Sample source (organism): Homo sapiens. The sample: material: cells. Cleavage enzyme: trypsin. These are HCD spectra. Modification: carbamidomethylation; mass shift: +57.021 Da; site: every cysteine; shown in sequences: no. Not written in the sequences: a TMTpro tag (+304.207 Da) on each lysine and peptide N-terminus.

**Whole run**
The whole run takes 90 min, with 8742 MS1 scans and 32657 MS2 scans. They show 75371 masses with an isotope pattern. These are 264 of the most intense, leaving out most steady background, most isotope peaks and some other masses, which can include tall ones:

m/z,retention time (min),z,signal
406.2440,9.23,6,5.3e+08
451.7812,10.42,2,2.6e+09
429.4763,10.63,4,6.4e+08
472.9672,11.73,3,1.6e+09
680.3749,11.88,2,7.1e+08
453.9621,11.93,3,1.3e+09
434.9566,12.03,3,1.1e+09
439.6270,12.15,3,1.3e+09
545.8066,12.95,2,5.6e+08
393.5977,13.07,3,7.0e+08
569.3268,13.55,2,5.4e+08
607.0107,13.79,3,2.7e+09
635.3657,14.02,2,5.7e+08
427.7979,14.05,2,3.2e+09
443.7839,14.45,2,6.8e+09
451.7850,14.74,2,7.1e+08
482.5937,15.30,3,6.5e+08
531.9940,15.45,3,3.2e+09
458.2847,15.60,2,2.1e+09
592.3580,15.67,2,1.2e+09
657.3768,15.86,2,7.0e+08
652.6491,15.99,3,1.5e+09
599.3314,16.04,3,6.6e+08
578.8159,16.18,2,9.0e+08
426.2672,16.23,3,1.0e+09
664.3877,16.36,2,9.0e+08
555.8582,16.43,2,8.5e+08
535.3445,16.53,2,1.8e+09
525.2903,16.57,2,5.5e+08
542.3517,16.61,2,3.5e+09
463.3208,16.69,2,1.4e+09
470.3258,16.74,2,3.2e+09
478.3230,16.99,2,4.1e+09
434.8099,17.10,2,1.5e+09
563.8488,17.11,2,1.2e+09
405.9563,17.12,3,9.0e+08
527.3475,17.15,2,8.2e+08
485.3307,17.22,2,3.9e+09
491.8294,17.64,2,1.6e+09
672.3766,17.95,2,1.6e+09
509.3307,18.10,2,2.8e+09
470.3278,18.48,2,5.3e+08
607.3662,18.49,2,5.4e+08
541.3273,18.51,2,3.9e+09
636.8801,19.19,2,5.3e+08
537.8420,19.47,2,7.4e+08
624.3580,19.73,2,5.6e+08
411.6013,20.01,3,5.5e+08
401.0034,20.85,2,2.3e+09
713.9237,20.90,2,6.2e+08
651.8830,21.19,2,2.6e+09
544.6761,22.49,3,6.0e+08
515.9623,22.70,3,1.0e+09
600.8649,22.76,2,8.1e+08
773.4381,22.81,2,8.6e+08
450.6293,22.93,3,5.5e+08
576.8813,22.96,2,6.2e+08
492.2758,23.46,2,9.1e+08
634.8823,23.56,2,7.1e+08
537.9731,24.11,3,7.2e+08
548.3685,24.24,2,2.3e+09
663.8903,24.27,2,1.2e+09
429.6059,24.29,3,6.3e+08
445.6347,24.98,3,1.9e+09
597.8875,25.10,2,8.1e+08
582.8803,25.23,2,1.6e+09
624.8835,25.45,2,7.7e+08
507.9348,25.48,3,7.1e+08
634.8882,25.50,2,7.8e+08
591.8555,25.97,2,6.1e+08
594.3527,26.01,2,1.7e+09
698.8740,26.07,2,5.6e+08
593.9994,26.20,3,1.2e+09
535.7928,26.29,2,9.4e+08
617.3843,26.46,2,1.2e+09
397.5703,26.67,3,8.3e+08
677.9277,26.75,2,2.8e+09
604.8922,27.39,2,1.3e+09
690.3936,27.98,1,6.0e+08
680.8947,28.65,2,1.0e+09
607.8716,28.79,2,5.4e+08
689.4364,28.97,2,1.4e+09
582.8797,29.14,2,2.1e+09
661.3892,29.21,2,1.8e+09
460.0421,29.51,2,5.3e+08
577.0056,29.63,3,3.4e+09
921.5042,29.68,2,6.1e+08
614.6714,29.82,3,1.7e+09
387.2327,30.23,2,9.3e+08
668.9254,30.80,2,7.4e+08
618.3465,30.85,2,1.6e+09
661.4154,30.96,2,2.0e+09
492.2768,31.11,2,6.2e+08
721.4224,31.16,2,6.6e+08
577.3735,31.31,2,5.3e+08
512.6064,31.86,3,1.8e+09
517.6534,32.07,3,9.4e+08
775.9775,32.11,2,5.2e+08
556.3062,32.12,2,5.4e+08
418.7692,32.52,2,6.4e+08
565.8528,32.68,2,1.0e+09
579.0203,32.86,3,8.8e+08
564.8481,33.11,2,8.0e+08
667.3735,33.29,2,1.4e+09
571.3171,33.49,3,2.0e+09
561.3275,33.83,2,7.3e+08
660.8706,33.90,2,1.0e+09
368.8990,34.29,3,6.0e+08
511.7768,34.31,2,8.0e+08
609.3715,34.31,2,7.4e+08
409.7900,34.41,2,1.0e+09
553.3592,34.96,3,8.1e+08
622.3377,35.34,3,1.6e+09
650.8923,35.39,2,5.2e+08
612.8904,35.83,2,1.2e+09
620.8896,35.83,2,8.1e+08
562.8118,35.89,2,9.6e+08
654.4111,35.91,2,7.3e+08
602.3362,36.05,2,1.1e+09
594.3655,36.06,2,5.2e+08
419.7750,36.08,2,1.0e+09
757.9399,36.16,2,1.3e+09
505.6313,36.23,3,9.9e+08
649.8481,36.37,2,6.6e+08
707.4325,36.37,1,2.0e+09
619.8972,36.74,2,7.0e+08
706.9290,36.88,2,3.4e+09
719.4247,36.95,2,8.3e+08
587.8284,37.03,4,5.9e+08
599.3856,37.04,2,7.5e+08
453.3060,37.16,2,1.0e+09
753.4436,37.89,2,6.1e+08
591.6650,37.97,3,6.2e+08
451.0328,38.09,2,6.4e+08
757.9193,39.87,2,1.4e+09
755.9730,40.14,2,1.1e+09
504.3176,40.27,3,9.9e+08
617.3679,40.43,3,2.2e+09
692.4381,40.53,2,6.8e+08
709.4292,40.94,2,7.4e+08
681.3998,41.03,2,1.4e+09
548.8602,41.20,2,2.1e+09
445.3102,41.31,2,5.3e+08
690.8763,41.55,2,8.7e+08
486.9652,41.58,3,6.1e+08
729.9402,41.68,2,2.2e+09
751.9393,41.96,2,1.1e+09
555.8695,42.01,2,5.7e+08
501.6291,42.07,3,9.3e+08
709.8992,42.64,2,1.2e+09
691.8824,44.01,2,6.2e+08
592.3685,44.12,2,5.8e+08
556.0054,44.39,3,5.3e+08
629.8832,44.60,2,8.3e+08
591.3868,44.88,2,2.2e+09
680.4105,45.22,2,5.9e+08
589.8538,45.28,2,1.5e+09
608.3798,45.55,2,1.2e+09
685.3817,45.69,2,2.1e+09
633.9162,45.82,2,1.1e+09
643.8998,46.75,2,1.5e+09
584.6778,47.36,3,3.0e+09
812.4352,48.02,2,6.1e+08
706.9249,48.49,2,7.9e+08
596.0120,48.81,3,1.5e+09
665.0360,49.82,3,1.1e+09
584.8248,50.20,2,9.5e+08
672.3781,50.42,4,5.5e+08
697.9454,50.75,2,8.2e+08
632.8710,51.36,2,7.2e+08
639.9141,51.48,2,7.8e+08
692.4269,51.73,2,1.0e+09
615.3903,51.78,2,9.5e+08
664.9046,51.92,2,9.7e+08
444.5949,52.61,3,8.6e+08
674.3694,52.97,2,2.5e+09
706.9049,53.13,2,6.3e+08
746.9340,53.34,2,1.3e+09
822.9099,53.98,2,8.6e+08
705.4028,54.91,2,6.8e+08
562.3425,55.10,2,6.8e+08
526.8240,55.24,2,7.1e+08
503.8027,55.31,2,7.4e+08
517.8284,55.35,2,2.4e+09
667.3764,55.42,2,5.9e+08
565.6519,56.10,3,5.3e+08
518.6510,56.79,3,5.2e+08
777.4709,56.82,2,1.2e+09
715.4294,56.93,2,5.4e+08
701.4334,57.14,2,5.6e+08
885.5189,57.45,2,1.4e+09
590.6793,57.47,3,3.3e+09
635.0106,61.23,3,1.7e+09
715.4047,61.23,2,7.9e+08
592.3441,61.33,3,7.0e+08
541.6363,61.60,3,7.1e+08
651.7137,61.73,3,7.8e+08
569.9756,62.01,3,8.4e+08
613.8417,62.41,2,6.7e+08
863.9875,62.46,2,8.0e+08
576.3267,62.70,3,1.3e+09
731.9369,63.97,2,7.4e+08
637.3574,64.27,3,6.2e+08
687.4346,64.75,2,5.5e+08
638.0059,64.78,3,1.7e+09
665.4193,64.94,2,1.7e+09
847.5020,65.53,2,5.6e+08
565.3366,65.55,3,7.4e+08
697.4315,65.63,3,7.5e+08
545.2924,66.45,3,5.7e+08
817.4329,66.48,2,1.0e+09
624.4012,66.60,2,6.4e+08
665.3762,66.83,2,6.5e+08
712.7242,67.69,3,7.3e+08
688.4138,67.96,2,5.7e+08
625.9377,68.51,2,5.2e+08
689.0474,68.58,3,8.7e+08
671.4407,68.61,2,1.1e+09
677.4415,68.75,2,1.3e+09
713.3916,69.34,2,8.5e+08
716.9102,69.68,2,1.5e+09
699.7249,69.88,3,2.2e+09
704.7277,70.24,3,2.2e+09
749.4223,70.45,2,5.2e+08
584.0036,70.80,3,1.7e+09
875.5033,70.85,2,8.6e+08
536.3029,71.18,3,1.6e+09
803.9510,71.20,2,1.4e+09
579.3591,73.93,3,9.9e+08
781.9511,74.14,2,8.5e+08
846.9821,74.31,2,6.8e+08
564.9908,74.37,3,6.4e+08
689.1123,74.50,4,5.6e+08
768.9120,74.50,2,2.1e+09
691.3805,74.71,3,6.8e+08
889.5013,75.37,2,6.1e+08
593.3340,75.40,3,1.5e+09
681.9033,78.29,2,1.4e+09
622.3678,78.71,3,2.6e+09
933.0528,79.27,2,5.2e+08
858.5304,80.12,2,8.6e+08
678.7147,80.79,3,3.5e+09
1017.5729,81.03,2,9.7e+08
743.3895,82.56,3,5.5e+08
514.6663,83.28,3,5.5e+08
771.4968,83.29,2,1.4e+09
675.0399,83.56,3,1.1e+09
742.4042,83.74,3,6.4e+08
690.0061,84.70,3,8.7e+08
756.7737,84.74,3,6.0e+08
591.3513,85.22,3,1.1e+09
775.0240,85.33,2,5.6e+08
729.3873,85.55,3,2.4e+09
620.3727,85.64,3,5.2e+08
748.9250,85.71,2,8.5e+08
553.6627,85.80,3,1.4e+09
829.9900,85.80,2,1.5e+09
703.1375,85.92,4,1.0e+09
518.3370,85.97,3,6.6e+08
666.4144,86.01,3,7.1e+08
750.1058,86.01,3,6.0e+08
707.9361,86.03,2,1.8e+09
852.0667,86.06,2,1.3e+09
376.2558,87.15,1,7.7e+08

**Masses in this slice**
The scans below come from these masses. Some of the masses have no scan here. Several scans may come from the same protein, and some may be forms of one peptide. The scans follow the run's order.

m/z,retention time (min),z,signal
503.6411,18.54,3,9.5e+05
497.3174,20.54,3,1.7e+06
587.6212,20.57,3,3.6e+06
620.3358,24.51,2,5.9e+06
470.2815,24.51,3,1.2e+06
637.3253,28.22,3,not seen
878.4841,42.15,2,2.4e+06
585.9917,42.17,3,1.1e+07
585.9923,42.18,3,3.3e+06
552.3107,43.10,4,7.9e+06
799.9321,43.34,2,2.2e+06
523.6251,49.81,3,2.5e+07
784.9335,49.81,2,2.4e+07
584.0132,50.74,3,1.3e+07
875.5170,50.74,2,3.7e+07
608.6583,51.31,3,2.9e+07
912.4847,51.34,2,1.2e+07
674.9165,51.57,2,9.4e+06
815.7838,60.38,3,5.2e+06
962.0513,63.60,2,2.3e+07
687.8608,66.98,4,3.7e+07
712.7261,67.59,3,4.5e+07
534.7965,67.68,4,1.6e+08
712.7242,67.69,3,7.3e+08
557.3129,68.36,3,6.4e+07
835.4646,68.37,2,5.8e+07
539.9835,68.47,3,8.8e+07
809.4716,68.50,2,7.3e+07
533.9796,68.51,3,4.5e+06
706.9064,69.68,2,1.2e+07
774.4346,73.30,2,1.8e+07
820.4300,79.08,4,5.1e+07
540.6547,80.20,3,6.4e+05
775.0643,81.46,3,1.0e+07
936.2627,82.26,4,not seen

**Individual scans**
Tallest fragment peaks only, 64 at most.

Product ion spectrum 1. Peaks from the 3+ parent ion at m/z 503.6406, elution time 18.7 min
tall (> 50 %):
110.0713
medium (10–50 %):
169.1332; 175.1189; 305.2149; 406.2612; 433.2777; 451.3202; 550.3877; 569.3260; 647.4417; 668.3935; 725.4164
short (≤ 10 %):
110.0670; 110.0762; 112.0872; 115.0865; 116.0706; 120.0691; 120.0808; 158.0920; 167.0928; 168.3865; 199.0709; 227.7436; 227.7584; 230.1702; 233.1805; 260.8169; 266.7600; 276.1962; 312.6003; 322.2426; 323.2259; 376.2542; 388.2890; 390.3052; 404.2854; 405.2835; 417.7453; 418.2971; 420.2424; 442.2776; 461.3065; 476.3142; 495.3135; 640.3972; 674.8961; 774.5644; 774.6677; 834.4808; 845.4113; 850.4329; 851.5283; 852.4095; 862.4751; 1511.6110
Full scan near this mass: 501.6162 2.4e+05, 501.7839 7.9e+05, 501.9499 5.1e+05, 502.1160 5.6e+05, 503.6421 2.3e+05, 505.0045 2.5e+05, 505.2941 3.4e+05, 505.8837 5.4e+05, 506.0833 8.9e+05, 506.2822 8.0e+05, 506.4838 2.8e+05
Leading candidate: TYVGHPVK (almost certain, 99%)
From: Protocadherin Fat 1 (FAT1, Q14517)
Annotated peaks:
110.0713 → imm H
305.2149 → cleaved tag
406.2612 → b1+
451.3202 → y1+
550.3877 → y2+
569.3260 → b2+
640.3972 → a3+
647.4417 → y3+
668.3935 → b3+
725.4164 → b4+
834.4808 → a5+
862.4751 → b5+

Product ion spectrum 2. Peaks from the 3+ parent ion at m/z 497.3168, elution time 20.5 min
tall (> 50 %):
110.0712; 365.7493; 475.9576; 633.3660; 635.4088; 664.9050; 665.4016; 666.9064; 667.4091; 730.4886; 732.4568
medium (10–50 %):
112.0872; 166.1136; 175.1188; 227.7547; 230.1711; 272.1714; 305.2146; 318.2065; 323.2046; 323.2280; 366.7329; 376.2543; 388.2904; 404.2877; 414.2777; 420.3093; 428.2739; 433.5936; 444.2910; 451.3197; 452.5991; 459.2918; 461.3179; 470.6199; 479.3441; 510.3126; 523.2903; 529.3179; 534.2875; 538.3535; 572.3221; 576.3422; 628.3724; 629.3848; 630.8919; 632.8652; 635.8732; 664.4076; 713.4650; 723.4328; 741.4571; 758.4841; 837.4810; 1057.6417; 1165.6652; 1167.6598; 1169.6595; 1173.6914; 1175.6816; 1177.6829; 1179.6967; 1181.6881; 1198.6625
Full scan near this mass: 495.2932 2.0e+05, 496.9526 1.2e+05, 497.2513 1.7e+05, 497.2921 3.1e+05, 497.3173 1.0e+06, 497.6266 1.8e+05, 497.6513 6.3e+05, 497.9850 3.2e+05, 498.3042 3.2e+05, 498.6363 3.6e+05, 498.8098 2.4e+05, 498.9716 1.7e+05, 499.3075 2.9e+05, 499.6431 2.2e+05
Leading candidate: RPSLPPSK (almost certain, 99%)
From: Zinc finger CCCH domain-containing protein 14 (ZC3H14, Q6PJT7)
Annotated peaks:
112.0872 → imm R-NH3
305.2146 → cleaved tag
318.2065 → y3++
323.2046 → b3++
366.7329 → y4++
428.2739 → b5++
451.3197 → y1+
461.3179 → b1+
538.3535 → y2+
628.3724 → b3-NH3+
635.4088 → y3+
730.4886 → a4+
732.4568 → y4+
741.4571 → b4-NH3+
758.4841 → b4+

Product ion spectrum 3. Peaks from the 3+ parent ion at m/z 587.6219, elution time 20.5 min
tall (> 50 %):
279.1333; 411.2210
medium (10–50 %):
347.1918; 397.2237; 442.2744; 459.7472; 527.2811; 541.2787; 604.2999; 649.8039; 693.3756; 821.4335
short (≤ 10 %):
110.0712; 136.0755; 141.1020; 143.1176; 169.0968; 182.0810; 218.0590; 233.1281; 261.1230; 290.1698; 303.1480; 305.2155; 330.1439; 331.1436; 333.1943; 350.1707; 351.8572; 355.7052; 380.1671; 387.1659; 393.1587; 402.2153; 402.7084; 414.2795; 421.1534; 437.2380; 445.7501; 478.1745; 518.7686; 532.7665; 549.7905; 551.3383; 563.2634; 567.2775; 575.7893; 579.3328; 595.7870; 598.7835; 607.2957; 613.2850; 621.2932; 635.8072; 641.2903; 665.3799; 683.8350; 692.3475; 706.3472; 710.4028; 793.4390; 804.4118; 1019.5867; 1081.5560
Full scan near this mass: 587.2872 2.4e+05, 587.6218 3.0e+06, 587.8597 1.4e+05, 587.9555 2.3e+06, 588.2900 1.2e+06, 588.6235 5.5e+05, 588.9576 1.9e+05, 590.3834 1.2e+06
Leading candidate: HHNQPYCGIAPY (almost certain, 99%)
From: U1 small nuclear ribonucleoprotein 70 kDa (SNRNP70, P08621)
Annotated peaks:
110.0712 → imm H
136.0755 → imm Y
141.1020 → int AP-CO
169.0968 → int AP
182.0810 → y1+
218.0590 → int CG
261.1230 → y2-H2O+
279.1333 → y2+
290.1698 → b2++
305.2155 → cleaved tag
331.1436 → int CGI
347.1918 → b3++
350.1707 → y3+
380.1671 → int HNQ
402.2153 → b4-H2O++
402.7084 → b4-NH3++
411.2210 → b4++
414.2795 → a1+
421.1534 → int PYC
442.2744 → b1+
459.7472 → b5++
478.1745 → int PYCG
532.7665 → b6-NH3++
541.2787 → b6++
551.3383 → a2+
579.3328 → b2+
621.2932 → b7++
641.2903 → b8-NH3++
649.8039 → b8++
665.3799 → a3+
693.3756 → b3+
706.3472 → b9++
793.4390 → a4+
804.4118 → b4-NH3+
821.4335 → b4+
1081.5560 → b6+

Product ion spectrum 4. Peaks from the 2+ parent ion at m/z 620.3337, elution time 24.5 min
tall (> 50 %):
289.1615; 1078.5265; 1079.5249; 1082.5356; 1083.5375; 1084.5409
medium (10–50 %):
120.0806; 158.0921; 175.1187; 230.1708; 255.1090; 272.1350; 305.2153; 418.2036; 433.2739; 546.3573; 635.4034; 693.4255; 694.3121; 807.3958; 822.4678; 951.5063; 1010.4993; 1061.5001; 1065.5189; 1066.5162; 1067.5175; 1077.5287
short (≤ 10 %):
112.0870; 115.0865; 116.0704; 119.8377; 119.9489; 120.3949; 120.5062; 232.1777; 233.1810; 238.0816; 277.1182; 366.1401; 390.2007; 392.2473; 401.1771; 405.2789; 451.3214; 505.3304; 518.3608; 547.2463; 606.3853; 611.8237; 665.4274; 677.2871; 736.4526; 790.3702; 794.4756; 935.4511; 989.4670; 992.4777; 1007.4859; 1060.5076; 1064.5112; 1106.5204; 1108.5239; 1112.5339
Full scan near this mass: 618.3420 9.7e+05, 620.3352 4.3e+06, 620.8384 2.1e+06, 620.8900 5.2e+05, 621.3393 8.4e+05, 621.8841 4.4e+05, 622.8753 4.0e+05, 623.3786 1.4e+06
Leading candidate: QIFEENR (almost certain, 99%)
From: Transmembrane protein 208 (TMEM208, Q9BTX3)
Annotated peaks:
112.0870 → imm R-NH3
120.0806 → imm F
158.0921 → y1-NH3+
175.1187 → y1+
272.1350 → y2-NH3+
289.1615 → y2+
305.2153 → cleaved tag
390.2007 → int IFE
401.1771 → y3-NH3+
405.2789 → a1+
418.2036 → y3+
433.2739 → b1+
518.3608 → a2+
546.3573 → b2+
547.2463 → y4+
611.8237 → precursor-NH3++
665.4274 → a3+
677.2871 → y5-NH3+
693.4255 → b3+
694.3121 → y5+
790.3702 → y6-NH3+
794.4756 → a4+
807.3958 → y6+
822.4678 → b4+
951.5063 → b5+

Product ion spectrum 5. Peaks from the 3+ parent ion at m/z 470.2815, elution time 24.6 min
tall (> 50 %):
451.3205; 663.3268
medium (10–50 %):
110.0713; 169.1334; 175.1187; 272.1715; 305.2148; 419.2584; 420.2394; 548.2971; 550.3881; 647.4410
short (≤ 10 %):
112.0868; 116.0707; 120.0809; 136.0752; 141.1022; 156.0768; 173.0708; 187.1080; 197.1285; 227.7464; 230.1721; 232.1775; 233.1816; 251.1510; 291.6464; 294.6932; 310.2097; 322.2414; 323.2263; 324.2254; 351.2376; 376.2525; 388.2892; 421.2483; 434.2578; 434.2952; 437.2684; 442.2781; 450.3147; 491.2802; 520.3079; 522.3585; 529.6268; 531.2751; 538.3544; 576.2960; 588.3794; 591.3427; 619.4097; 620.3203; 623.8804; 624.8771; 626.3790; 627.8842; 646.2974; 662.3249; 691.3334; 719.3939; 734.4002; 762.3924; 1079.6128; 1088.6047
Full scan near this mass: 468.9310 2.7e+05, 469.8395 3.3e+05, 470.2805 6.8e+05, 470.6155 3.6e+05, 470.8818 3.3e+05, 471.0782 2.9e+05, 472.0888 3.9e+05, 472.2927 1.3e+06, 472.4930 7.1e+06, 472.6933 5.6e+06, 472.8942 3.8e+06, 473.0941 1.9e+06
Leading candidate: DQDVPVK (highly likely, 95%)
From: Protocadherin Fat 1 (FAT1, Q14517)
Annotated peaks:
169.1334 → int VP-CO
197.1285 → int VP
305.2148 → cleaved tag
324.2254 → y3++
420.2394 → b1+
434.2952 → y1-NH3+
451.3205 → y1+
520.3079 → a2+
531.2751 → b2-NH3+
548.2971 → b2+
550.3881 → y2+
646.2974 → b3-NH3+
647.4410 → y3+
663.3268 → b3+
734.4002 → a4+
762.3924 → b4+

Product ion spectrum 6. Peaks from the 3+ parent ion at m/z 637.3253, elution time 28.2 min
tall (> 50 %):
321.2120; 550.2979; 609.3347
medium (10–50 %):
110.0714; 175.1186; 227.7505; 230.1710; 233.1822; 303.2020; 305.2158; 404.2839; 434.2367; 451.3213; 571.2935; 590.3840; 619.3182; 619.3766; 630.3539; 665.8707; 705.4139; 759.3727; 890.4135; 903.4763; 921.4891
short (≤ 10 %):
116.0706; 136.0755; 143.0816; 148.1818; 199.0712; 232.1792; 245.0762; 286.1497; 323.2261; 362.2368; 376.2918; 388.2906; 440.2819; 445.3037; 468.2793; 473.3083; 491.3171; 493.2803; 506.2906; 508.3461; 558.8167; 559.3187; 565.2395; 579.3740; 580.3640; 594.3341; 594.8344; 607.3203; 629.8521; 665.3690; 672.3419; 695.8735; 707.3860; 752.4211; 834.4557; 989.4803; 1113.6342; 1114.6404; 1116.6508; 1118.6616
Leading candidate: VSVDESVMSTHSTAR (almost certain, 99%)
From: Protocadherin Fat 1 (FAT1, Q14517)
Annotated peaks:
110.0714 → imm H
175.1186 → y1+
286.1497 → y5++
305.2158 → cleaved tag
376.2918 → a1+
404.2839 → b1+
434.2367 → y4+
473.3083 → b2-H2O+
491.3171 → b2+
571.2935 → y5+
590.3840 → b3+
672.3419 → y6+
705.4139 → b4+
759.3727 → y7+
834.4557 → b5+
890.4135 → y8+
903.4763 → b6-H2O+
921.4891 → b6+
989.4803 → y9+

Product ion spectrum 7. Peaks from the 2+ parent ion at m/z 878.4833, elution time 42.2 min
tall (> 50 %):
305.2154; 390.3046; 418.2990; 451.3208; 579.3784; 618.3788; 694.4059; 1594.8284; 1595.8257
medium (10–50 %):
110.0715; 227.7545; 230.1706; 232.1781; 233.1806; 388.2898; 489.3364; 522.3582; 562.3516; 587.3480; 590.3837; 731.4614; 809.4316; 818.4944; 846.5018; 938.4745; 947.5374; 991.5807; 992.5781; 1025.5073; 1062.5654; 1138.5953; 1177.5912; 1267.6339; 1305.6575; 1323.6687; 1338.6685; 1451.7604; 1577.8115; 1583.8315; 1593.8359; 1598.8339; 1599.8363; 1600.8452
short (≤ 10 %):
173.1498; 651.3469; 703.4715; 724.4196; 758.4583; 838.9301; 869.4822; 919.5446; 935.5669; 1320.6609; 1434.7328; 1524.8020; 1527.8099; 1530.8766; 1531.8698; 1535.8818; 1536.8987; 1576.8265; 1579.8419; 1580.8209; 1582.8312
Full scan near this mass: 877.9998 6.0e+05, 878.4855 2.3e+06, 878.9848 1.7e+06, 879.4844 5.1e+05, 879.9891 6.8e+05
Leading candidate: IAELSEDDQK (almost certain, 99%)
From: GTP-binding protein 4 (GTPBP4, Q9BZE4)
Annotated peaks:
305.2154 → cleaved tag
390.3046 → a1+
418.2990 → b1+
451.3208 → y1+
489.3364 → b2+
562.3516 → y2-NH3+
579.3784 → y2+
590.3837 → a3+
618.3788 → b3+
694.4059 → y3+
703.4715 → a4+
731.4614 → b4+
809.4316 → y4+
818.4944 → b5+
869.4822 → precursor-H2O++
919.5446 → a6+
938.4745 → y5+
947.5374 → b6+
1025.5073 → y6+
1062.5654 → b7+
1138.5953 → y7+
1177.5912 → b8+
1267.6339 → y8+
1305.6575 → b9+
1320.6609 → y9-H2O+
1338.6685 → y9+

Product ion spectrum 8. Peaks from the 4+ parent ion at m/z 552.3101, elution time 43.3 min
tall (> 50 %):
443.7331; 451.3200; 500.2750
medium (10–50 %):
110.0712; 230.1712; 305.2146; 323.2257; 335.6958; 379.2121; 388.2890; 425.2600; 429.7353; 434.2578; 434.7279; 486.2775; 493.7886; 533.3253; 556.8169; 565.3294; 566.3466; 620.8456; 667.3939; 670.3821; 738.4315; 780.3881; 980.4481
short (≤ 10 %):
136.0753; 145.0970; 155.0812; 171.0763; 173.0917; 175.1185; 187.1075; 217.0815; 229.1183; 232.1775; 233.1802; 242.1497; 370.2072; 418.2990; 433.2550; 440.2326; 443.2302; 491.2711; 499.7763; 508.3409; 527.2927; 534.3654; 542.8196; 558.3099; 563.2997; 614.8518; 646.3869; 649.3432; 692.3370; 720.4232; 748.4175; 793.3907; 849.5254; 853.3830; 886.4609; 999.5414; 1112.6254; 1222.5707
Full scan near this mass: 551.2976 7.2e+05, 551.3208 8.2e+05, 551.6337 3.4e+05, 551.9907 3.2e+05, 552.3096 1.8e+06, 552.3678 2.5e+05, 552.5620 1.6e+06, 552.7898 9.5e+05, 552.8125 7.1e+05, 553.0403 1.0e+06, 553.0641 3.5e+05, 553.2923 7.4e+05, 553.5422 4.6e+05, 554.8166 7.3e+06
Leading candidate: EVHSEIIQVEATDK (almost certain, 99%)
From: Protocadherin Fat 1 (FAT1, Q14517)
Annotated peaks:
110.0712 → imm H
145.0970 → int AT-CO
155.0812 → int AT-H2O
173.0917 → int AT
217.0815 → int SE
229.1183 → int VE
242.1497 → int IQ
305.2146 → cleaved tag
335.6958 → b3++
370.2072 → b4-H2O++
379.2121 → b4++
434.2578 → b1+
434.7279 → b5-H2O++
443.7331 → b5++
451.3200 → y1+
491.2711 → b6-H2O++
500.2750 → b6++
533.3253 → b2+
556.8169 → b7++
566.3466 → y2+
620.8456 → b8++
667.3939 → y3+
670.3821 → b3+
720.4232 → y4-H2O+
738.4315 → y4+
886.4609 → b5+
999.5414 → b6+
1112.6254 → b7+

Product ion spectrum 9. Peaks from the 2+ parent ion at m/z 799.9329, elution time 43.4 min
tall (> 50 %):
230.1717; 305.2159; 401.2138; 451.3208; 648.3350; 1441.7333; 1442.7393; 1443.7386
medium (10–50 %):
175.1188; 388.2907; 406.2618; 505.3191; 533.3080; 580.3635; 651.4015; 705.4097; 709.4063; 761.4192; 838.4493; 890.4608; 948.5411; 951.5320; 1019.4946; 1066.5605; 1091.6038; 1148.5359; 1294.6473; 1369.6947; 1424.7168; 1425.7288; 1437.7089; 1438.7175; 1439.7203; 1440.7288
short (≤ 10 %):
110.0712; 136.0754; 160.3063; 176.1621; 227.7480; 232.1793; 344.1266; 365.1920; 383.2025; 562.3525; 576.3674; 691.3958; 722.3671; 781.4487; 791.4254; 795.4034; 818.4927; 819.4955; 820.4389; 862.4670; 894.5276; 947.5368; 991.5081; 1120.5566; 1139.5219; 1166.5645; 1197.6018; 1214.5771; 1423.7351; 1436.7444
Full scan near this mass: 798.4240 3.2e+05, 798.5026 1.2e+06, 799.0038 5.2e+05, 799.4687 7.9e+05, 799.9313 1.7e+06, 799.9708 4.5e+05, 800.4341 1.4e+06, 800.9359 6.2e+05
Leading candidate: PMDLEEEK (almost certain, 99%)
From: Calmegin (CLGN, O14967)
Annotated peaks:
305.2159 → cleaved tag
451.3208 → y1+
533.3080 → b2+
562.3525 → y2-H2O+
580.3635 → y2+
648.3350 → b3+
691.3958 → y3-H2O+
709.4063 → y3+
761.4192 → b4+
791.4254 → precursor-NH3++
820.4389 → y4-H2O+
838.4493 → y4+
862.4670 → a5+
890.4608 → b5+
951.5320 → y5+
1066.5605 → y6+
1197.6018 → y7+

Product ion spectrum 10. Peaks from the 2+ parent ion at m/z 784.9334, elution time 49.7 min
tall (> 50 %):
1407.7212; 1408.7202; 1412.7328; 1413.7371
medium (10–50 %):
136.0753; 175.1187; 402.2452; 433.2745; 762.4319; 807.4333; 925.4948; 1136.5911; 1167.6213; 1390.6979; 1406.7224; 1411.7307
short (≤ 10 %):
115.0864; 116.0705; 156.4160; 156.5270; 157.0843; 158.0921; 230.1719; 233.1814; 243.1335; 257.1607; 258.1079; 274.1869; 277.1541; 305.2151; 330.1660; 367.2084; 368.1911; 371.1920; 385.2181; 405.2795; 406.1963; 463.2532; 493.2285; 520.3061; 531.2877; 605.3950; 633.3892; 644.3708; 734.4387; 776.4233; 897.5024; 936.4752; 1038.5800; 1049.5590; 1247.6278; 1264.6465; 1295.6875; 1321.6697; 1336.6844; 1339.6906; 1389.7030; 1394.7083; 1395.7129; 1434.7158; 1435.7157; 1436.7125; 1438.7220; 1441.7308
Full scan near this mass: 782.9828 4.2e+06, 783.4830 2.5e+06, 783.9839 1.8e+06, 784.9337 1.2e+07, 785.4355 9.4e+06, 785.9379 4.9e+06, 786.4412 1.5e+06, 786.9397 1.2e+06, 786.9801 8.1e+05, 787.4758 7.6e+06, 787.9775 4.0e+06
Leading candidate: QSLEYLEQVR (almost certain, 99%)
From: GTP-binding protein 4 (GTPBP4, Q9BZE4)
Annotated peaks:
136.0753 → imm Y
158.0921 → y1-NH3+
175.1187 → y1+
257.1607 → y2-NH3+
274.1869 → y2+
305.2151 → cleaved tag
330.1660 → int SLE
371.1920 → int LEQ
385.2181 → y3-NH3+
402.2452 → y3+
405.2795 → a1+
406.1963 → int LEY
433.2745 → b1+
493.2285 → int SLEY
520.3061 → b2+
531.2877 → y4+
605.3950 → a3+
633.3892 → b3+
644.3708 → y5+
734.4387 → a4+
762.4319 → b4+
776.4233 → precursor-NH3++
807.4333 → y6+
897.5024 → a5+
925.4948 → b5+
936.4752 → y7+
1038.5800 → b6+
1049.5590 → y8+
1136.5911 → y9+
1167.6213 → b7+
1295.6875 → b8+

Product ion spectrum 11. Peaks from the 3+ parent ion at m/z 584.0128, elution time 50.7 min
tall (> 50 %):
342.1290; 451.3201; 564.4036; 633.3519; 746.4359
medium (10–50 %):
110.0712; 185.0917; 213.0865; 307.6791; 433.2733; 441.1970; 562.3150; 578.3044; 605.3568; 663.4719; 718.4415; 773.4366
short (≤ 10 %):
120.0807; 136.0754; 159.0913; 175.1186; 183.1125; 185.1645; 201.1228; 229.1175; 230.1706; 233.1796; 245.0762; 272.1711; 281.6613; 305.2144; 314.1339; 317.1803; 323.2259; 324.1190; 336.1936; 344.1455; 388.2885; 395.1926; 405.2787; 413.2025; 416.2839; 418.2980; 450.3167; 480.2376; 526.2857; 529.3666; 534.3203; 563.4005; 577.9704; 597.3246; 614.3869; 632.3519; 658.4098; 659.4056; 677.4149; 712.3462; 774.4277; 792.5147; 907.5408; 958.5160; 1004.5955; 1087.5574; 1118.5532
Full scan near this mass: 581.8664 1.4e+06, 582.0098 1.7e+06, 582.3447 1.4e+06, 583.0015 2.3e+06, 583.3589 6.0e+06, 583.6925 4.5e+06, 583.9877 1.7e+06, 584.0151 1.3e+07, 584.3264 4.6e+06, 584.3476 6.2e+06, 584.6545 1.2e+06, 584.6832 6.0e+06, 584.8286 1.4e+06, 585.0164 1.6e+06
Leading candidate: QEAIPDEVIK (almost certain, 99%)
From: Insulin-degrading enzyme (IDE, P14735)
Annotated peaks:
185.0917 → int PD-CO
201.1228 → int EV-CO
213.0865 → int PD
229.1175 → int EV
245.0762 → int DE
305.2144 → cleaved tag
324.1190 → int PDE-H2O
342.1290 → int PDE
344.1455 → int DEV
405.2787 → a1+
433.2733 → b1+
441.1970 → int PDEV
451.3201 → y1+
534.3203 → a2+
562.3150 → b2+
564.4036 → y2+
605.3568 → a3+
633.3519 → b3+
663.4719 → y3+
718.4415 → a4+
746.4359 → b4+
792.5147 → y4+
907.5408 → y5+
958.5160 → b6+
1004.5955 → y6+
1087.5574 → b7+

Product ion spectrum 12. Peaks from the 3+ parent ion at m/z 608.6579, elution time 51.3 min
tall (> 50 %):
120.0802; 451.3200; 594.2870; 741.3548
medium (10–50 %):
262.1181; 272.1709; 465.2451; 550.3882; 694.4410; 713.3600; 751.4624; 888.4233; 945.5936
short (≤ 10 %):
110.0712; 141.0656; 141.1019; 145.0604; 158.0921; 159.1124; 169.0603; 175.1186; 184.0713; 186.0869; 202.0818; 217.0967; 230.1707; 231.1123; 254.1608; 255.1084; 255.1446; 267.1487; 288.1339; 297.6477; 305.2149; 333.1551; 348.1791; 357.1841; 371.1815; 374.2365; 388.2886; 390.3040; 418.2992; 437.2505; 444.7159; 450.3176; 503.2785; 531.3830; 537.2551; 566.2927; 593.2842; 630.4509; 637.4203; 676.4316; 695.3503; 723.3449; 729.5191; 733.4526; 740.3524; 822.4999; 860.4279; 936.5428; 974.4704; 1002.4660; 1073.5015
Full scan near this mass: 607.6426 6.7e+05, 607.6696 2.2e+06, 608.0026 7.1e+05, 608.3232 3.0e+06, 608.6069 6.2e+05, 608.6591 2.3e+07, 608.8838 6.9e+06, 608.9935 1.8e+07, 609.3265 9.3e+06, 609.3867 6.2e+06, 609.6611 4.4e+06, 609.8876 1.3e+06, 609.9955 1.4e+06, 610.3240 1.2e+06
Leading candidate: CEFFNAGGSVK (almost certain, 99%)
From: Cystathionine beta-synthase (CBS, P35520)
Annotated peaks:
120.0802 → imm F
145.0604 → int GS
158.0921 → int NA-CO
184.0713 → int GGS-H2O
186.0869 → int NA
202.0818 → int GGS
262.1181 → int FN
305.2149 → cleaved tag
333.1551 → int FNA
437.2505 → a1+
451.3200 → y1+
465.2451 → b1+
550.3882 → y2+
566.2927 → a2+
594.2870 → b2+
637.4203 → y3+
676.4316 → y4-H2O+
694.4410 → y4+
713.3600 → a3+
723.3449 → b3-H2O+
733.4526 → y5-H2O+
741.3548 → b3+
751.4624 → y5+
822.4999 → y6+
860.4279 → a4+
888.4233 → b4+
936.5428 → y7+
974.4704 → a5+
1002.4660 → b5+
1073.5015 → b6+

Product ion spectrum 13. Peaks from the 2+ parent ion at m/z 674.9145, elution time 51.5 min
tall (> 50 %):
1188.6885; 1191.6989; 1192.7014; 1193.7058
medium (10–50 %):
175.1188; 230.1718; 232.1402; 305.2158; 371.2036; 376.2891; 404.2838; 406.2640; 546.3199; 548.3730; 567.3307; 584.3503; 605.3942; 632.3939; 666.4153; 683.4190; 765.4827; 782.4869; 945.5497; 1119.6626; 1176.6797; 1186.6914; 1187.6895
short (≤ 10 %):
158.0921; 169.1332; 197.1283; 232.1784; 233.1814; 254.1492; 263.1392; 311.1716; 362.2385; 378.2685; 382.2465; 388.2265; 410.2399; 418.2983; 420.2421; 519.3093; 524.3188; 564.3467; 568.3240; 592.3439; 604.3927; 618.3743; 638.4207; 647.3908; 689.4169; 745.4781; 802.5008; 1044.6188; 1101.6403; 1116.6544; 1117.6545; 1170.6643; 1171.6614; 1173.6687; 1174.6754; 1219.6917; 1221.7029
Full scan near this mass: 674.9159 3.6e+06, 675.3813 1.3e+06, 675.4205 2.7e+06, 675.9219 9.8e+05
Leading candidate: VYVVPVGGVR (almost certain, 99%)
From: Actin maturation protease (ACTMAP, Q5BKX5)
Annotated peaks:
158.0921 → y1-NH3+
175.1188 → y1+
254.1492 → int PVG
305.2158 → cleaved tag
311.1716 → int PVGG
371.2036 → y4-NH3+
376.2891 → a1+
388.2265 → y4+
404.2838 → b1+
410.2399 → int PVGGV
584.3503 → y6+
638.4207 → a3+
666.4153 → b3+
683.4190 → y7+
765.4827 → b4+
782.4869 → y8+
945.5497 → y9+

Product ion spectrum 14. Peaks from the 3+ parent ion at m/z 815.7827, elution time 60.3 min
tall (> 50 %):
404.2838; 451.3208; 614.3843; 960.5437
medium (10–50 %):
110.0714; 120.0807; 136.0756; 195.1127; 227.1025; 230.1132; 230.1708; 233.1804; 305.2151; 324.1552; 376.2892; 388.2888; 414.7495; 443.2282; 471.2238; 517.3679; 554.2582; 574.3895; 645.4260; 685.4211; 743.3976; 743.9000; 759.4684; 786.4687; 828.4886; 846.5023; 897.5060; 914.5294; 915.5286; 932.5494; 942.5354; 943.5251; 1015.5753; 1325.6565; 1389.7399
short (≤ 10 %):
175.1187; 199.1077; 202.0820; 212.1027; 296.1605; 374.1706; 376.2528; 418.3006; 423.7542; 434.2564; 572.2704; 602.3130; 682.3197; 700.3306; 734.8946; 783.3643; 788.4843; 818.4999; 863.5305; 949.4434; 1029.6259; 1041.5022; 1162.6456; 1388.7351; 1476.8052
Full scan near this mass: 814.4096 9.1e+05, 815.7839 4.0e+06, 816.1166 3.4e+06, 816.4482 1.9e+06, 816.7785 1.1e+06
Leading candidate: VLGANSNPPEFTQTAYK (almost certain, 99%)
From: Protocadherin Fat 1 (FAT1, Q14517)
Annotated peaks:
120.0807 → imm F
136.0756 → imm Y
195.1127 → int PP
199.1077 → int PE-CO
202.0820 → int NS
212.1027 → int NP
227.1025 → int PE
230.1132 → int TQ
305.2151 → cleaved tag
324.1552 → int PPE
374.1706 → int PEF
376.2892 → a1+
404.2838 → b1+
451.3208 → y1+
471.2238 → int PPEF
517.3679 → b2+
572.2704 → int PPEFT
574.3895 → b3+
614.3843 → y2+
645.4260 → b4+
685.4211 → y3+
700.3306 → int PPEFTQ
743.3976 → y10++
743.9000 → y10++ 13C
759.4684 → b5+
786.4687 → y4+
828.4886 → b6-H2O+
846.5023 → b6+
897.5060 → y5-NH3+
914.5294 → y5+
932.5494 → a7+
942.5354 → b7-H2O+
943.5251 → b7-NH3+
960.5437 → b7+
1015.5753 → y6+
1162.6456 → y7+
1388.7351 → y9+
1389.7399 → y9+ 13C

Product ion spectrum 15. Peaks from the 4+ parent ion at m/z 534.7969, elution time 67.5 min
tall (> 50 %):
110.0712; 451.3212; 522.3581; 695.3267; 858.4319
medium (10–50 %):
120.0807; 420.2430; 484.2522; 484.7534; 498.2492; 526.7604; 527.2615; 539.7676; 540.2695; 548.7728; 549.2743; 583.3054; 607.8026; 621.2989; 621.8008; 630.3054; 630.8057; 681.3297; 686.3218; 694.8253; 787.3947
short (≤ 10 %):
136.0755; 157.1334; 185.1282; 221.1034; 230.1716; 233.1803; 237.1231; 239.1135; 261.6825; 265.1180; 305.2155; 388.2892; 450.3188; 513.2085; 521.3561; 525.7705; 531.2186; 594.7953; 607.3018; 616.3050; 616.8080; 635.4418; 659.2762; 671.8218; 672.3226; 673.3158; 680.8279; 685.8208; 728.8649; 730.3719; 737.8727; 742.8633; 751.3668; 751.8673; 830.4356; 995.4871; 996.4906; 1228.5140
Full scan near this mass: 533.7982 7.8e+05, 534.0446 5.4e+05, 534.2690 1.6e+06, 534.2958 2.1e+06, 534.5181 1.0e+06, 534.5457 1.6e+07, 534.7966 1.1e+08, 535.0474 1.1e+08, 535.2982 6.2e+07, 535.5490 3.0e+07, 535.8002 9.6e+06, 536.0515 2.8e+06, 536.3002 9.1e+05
Leading candidate: DYFGAHTYELLAK (almost certain, 99%)
From: 6-phosphogluconate dehydrogenase, decarboxylating (PGD, P52209)
Annotated peaks:
110.0712 → imm H
120.0807 → imm F
136.0755 → imm Y
157.1334 → int LA-CO
185.1282 → int LA
221.1034 → int HT-H2O
237.1231 → int TY-CO
239.1135 → int HT
261.6825 → y2++
265.1180 → int TY
305.2155 → cleaved tag
420.2430 → b1+
451.3212 → y1+
498.2492 → b6++
522.3581 → y2+
531.2186 → int HTYE
539.7676 → b7-H2O++
540.2695 → b7-H2O++ 13C
548.7728 → b7++
549.2743 → b7++ 13C
583.3054 → b2+
621.2989 → b8-H2O++
621.8008 → b8-H2O++ 13C
630.3054 → b8++
630.8057 → b8++ 13C
635.4418 → y3+
685.8208 → b9-H2O++
694.8253 → b9++
730.3719 → b3+
751.3668 → b10++
787.3947 → b4+
830.4356 → a5+
858.4319 → b5+
995.4871 → b6+
996.4906 → b6+ 13C

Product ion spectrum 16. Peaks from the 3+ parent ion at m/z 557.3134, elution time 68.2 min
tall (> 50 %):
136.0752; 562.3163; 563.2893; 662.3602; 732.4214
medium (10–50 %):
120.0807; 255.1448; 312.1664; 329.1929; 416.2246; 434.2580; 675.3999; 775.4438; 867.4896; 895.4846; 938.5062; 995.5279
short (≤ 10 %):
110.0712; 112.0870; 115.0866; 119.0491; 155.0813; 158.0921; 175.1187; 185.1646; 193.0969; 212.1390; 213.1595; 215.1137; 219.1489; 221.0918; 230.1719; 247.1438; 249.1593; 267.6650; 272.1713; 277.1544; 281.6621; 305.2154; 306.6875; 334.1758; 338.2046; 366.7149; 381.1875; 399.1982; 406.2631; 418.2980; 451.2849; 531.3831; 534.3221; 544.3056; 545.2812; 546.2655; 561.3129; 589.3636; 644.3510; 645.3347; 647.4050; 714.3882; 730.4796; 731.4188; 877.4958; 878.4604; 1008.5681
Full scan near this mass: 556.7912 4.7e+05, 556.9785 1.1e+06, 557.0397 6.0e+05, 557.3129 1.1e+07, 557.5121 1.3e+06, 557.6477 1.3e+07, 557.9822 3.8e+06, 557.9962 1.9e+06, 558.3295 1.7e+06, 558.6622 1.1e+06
Leading candidate: EQLGYIVFSGPR (almost certain, 99%)
From: Insulin-degrading enzyme (IDE, P14735)
Annotated peaks:
112.0870 → imm R-NH3
120.0807 → imm F
136.0752 → imm Y
155.0813 → int GP
158.0921 → y1-NH3+
175.1187 → y1+
185.1646 → int IV-CO
193.0969 → int GY-CO
213.1595 → int IV
219.1489 → int VF-CO
221.0918 → int GY
247.1438 → int VF
249.1593 → int YI-CO
255.1448 → y2-NH3+
272.1713 → y2+
277.1544 → int YI
305.2154 → cleaved tag
312.1664 → y3-NH3+
329.1929 → y3+
334.1758 → int LGY
399.1982 → y4-NH3+
406.2631 → a1+
416.2246 → y4+
434.2580 → b1+
534.3221 → a2+
544.3056 → b2-H2O+
546.2655 → y5-NH3+
562.3163 → b2+
563.2893 → y5+
644.3510 → y6-H2O+
645.3347 → y6-NH3+
647.4050 → a3+
662.3602 → y6+
675.3999 → b3+
732.4214 → b4+
775.4438 → y7+
867.4896 → a5+
878.4604 → b5-NH3+
895.4846 → b5+
938.5062 → y8+
995.5279 → y9+
1008.5681 → b6+

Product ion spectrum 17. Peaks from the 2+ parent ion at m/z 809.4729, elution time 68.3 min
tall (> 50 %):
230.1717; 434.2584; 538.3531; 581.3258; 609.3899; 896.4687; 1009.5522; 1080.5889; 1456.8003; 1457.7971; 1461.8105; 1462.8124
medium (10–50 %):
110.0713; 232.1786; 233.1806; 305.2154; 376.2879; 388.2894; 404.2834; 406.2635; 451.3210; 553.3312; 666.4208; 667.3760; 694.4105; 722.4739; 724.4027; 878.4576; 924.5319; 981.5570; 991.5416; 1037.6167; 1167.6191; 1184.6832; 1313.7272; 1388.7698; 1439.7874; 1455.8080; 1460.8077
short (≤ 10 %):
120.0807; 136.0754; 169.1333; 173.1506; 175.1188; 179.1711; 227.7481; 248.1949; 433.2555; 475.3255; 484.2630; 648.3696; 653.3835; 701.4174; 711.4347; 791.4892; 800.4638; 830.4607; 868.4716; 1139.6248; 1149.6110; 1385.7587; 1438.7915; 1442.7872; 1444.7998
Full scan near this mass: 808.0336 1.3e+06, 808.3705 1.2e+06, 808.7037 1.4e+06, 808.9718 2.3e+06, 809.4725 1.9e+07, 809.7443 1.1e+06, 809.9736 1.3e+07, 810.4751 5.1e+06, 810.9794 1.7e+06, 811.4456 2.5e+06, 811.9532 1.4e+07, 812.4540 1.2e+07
Leading candidate: EFLDSLASK (almost certain, 99%)
From: Transcriptional regulator QRICH1 (QRICH1, Q2TAL8)
Annotated peaks:
120.0807 → imm F
305.2154 → cleaved tag
406.2635 → a1+
434.2584 → b1+
451.3210 → y1+
538.3531 → y2+
553.3312 → a2+
581.3258 → b2+
609.3899 → y3+
666.4208 → a3+
694.4105 → b3+
722.4739 → y4+
791.4892 → y5-H2O+
800.4638 → precursor-H2O++
868.4716 → a5+
878.4576 → b5-H2O+
896.4687 → b5+
924.5319 → y6+
981.5570 → a6+
991.5416 → b6-H2O+
1009.5522 → b6+
1037.6167 → y7+
1080.5889 → b7+
1139.6248 → a8+
1149.6110 → b8-H2O+
1167.6191 → b8+
1184.6832 → y8+

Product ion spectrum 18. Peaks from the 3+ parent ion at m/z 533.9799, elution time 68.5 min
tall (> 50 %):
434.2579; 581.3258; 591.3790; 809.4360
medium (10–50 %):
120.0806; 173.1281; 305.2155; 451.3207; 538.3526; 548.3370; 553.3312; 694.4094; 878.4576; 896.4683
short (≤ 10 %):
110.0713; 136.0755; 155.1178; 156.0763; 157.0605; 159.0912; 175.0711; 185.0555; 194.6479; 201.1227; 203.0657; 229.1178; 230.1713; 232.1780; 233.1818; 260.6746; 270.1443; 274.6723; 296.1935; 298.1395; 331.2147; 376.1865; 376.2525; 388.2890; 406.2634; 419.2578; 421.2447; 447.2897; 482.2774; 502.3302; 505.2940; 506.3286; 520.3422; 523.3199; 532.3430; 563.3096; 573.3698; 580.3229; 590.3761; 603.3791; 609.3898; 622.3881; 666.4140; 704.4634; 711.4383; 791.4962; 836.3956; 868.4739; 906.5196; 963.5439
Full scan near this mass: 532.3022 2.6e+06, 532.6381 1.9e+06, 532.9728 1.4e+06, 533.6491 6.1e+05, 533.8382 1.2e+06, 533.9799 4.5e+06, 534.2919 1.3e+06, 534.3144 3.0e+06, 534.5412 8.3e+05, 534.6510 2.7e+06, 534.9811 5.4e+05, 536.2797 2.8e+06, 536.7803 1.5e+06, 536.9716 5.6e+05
Leading candidate: no reliable match

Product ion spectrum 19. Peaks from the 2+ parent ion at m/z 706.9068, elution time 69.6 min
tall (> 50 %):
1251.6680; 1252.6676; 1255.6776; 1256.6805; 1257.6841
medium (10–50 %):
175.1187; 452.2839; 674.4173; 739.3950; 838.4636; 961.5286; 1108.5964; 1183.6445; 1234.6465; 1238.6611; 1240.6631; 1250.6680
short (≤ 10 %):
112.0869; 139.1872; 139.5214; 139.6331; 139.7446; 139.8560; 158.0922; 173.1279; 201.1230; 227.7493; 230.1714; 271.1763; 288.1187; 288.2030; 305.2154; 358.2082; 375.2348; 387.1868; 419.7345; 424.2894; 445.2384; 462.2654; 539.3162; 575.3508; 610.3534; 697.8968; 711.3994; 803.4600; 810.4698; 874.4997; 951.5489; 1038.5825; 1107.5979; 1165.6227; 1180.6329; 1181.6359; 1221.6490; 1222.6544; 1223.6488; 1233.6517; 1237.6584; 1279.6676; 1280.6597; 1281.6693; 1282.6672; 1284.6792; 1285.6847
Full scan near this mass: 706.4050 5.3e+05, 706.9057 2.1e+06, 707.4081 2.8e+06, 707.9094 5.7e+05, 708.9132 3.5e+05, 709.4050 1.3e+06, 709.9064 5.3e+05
Leading candidate: FSAEVLSSLR (almost certain, 99%)
From: NLR family member X1 (NLRX1, Q86UT6)
Annotated peaks:
112.0869 → imm R-NH3
158.0922 → y1-NH3+
175.1187 → y1+
271.1763 → y2-NH3+
288.1187 → int SAE
288.2030 → y2+
305.2154 → cleaved tag
358.2082 → y3-NH3+
375.2348 → y3+
387.1868 → int SAEV
424.2894 → a1+
445.2384 → y4-NH3+
452.2839 → b1+
462.2654 → y4+
539.3162 → b2+
575.3508 → y5+
610.3534 → b3+
674.4173 → y6+
697.8968 → precursor-H2O++
711.3994 → a4+
739.3950 → b4+
803.4600 → y7+
810.4698 → a5+
838.4636 → b5+
874.4997 → y8+
951.5489 → b6+
961.5286 → y9+
1038.5825 → b7+
1107.5979 → b8-H2O+

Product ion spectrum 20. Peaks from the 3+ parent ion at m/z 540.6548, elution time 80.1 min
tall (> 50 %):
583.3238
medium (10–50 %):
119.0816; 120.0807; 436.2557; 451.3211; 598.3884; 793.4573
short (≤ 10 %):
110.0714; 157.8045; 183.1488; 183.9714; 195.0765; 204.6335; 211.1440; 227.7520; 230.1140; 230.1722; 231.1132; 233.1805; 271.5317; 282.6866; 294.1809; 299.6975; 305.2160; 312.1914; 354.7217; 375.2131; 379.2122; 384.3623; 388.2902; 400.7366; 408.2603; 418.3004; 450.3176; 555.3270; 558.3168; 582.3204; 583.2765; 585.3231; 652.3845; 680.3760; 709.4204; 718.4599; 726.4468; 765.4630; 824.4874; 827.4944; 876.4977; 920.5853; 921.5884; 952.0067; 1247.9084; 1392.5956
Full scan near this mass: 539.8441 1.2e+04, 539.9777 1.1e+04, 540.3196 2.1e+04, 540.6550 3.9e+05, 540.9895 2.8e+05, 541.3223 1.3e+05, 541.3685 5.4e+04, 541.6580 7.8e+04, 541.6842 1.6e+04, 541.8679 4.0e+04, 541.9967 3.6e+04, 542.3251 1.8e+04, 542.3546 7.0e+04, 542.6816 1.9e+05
Leading candidate: MFPITQFK (almost certain, 99%)
From: DCC-interacting protein 13-alpha (APPL1, Q9UKG1)
Annotated peaks:
120.0807 → imm F
183.1488 → int PI-CO
211.1440 → int PI
230.1140 → int TQ
294.1809 → int PIT-H2O
299.6975 → y2++
305.2160 → cleaved tag
312.1914 → int PIT
408.2603 → a1+
436.2557 → b1+
451.3211 → y1+
555.3270 → a2+
583.3238 → b2+
598.3884 → y2+
652.3845 → a3+
680.3760 → b3+
709.4204 → y3-NH3+
726.4468 → y3+
765.4630 → a4+
793.4573 → b4+
827.4944 → y4+
876.4977 → b5-H2O+

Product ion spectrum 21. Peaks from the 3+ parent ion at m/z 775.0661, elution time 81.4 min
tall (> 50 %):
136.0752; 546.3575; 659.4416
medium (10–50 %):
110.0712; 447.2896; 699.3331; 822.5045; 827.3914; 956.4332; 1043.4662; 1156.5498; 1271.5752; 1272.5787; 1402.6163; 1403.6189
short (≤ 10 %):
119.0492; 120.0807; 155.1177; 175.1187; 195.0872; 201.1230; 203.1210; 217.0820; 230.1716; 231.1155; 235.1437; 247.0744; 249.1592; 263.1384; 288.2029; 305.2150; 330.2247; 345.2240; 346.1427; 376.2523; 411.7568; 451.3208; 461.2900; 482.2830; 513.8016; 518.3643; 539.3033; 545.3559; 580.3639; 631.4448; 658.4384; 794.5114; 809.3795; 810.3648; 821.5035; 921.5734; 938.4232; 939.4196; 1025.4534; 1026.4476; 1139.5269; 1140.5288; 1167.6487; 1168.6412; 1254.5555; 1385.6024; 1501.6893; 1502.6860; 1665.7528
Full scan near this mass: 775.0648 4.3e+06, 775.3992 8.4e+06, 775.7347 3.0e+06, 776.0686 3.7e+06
Leading candidate: AAVLYVMDLSEQCGHGLR (almost certain, 99%)
From: GTP-binding protein 4 (GTPBP4, Q9BZE4)
Annotated peaks:
110.0712 → imm H
136.0752 → imm Y
175.1187 → y1+
195.0872 → int GH
201.1230 → int LS
203.1210 → int VM-CO
217.0820 → int SE
231.1155 → int VM
235.1437 → int YV-CO
247.0744 → int MD
263.1384 → int YV
288.2029 → y2+
305.2150 → cleaved tag
345.2240 → y3+
346.1427 → int VMD
376.2523 → b1+
447.2896 → b2+
482.2830 → y4+
518.3643 → a3+
539.3033 → y5+
546.3575 → b3+
631.4448 → a4+
659.4416 → b4+
699.3331 → y6+
794.5114 → a5+
810.3648 → y7-NH3+
822.5045 → b5+
827.3914 → y7+
921.5734 → b6+
938.4232 → y8-H2O+
939.4196 → y8-NH3+
956.4332 → y8+
1025.4534 → y9-H2O+
1026.4476 → y9-NH3+
1043.4662 → y9+
1139.5269 → y10-NH3+
1140.5288 → y10-NH3+ 13C
1156.5498 → y10+
1167.6487 → b8+
1254.5555 → y11-NH3+
1271.5752 → y11+
1272.5787 → y11+ 13C
1385.6024 → y12-NH3+
1402.6163 → y12+
1403.6189 → y12+ 13C
1501.6893 → y13+
1502.6860 → y13+ 13C

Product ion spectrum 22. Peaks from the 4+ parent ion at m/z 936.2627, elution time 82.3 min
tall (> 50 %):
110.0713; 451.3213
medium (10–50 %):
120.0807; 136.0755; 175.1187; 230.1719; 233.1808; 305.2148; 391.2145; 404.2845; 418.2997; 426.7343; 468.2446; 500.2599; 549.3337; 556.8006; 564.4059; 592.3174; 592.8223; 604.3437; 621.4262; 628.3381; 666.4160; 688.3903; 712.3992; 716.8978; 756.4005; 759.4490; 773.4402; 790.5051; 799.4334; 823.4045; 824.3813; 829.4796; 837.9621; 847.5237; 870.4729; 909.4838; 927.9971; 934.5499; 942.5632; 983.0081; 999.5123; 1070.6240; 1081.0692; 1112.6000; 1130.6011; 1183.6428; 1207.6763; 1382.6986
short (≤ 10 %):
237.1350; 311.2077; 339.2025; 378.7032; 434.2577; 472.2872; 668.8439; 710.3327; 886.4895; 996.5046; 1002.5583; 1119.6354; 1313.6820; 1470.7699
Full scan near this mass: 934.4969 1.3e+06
Leading candidate: PFYSAEIAESIQVHSPVVHVQANSPEGLK (highly likely, 90%)
From: Protocadherin Fat 1 (FAT1, Q14517)
Annotated peaks:
110.0713 → imm H
120.0807 → imm F
136.0755 → imm Y
305.2148 → cleaved tag
451.3213 → y1+
549.3337 → b2+
564.4059 → y2+
621.4262 → y3+
712.3992 → b3+
799.4334 → b4+
847.5237 → y5+
870.4729 → b5+
934.5499 → y6+
999.5123 → b6+
1112.6000 → b7+
1119.6354 → y8+
1183.6428 → b8+

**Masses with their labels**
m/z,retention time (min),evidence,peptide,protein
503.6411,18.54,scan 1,TYVGHPVK,FAT1
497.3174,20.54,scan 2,RPSLPPSK,ZC3H14
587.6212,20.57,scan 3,HHNQPYCGIAPY,SNRNP70
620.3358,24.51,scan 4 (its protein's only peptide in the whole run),QIFEENR,TMEM208 (rests on one peptide)
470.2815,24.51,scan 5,DQDVPVK,FAT1
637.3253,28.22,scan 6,VSVDESVMSTHSTAR,FAT1
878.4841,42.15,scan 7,IAELSEDDQK,GTPBP4
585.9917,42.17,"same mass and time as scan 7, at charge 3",IAELSEDDQK,GTPBP4
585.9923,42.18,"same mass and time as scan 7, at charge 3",IAELSEDDQK,GTPBP4
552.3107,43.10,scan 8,EVHSEIIQVEATDK,FAT1
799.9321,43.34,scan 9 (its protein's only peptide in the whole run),PMDLEEEK,CLGN (rests on one peptide)
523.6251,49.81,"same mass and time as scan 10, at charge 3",QSLEYLEQVR,GTPBP4
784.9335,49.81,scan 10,QSLEYLEQVR,GTPBP4
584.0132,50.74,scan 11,QEAIPDEVIK,IDE
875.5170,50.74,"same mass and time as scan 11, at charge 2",QEAIPDEVIK,IDE
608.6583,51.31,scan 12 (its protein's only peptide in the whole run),CEFFNAGGSVK,CBS (rests on one peptide)
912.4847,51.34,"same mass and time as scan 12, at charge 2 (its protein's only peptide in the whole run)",CEFFNAGGSVK,CBS (rests on one peptide)
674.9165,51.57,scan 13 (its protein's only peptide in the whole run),VYVVPVGGVR,ACTMAP (rests on one peptide)
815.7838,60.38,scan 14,VLGANSNPPEFTQTAYK,FAT1
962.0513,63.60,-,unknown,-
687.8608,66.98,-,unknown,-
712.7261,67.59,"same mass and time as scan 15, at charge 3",DYFGAHTYELLAK,PGD
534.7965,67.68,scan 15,DYFGAHTYELLAK,PGD
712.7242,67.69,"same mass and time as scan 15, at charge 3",DYFGAHTYELLAK,PGD
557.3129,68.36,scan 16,EQLGYIVFSGPR,IDE
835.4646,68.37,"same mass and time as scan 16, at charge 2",EQLGYIVFSGPR,IDE
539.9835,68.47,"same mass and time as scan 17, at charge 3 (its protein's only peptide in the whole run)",EFLDSLASK,QRICH1 (rests on one peptide)
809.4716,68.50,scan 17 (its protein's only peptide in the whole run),EFLDSLASK,QRICH1 (rests on one peptide)
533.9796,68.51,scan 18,unknown,-
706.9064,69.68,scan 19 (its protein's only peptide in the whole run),FSAEVLSSLR,NLRX1 (rests on one peptide)
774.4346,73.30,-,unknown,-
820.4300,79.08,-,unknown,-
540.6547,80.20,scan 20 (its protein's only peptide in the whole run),MFPITQFK,APPL1 (rests on one peptide)
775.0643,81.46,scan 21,AAVLYVMDLSEQCGHGLR,GTPBP4
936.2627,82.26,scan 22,PFYSAEIAESIQVHSPVVHVQANSPEGLK,FAT1

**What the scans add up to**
- Scans 1, 5, 6, 8, 14 and 22: 6 peptides of Protocadherin Fat 1 (FAT1, Q14517). These scans cover residues 51-58, 453-469, 836-849, 1536-1542, 2185-2213 and 3752-3766 of its 4588 residues.
- Scans 7, 10 and 21: 3 peptides of GTP-binding protein 4 (GTPBP4, Q9BZE4). These scans cover residues 146-155, 249-266 and 296-305 of its 634 residues.
- Scans 11 and 16: 2 peptides of Insulin-degrading enzyme (IDE, P14735). These scans cover residues 502-511 and 827-838 of its 1019 residues.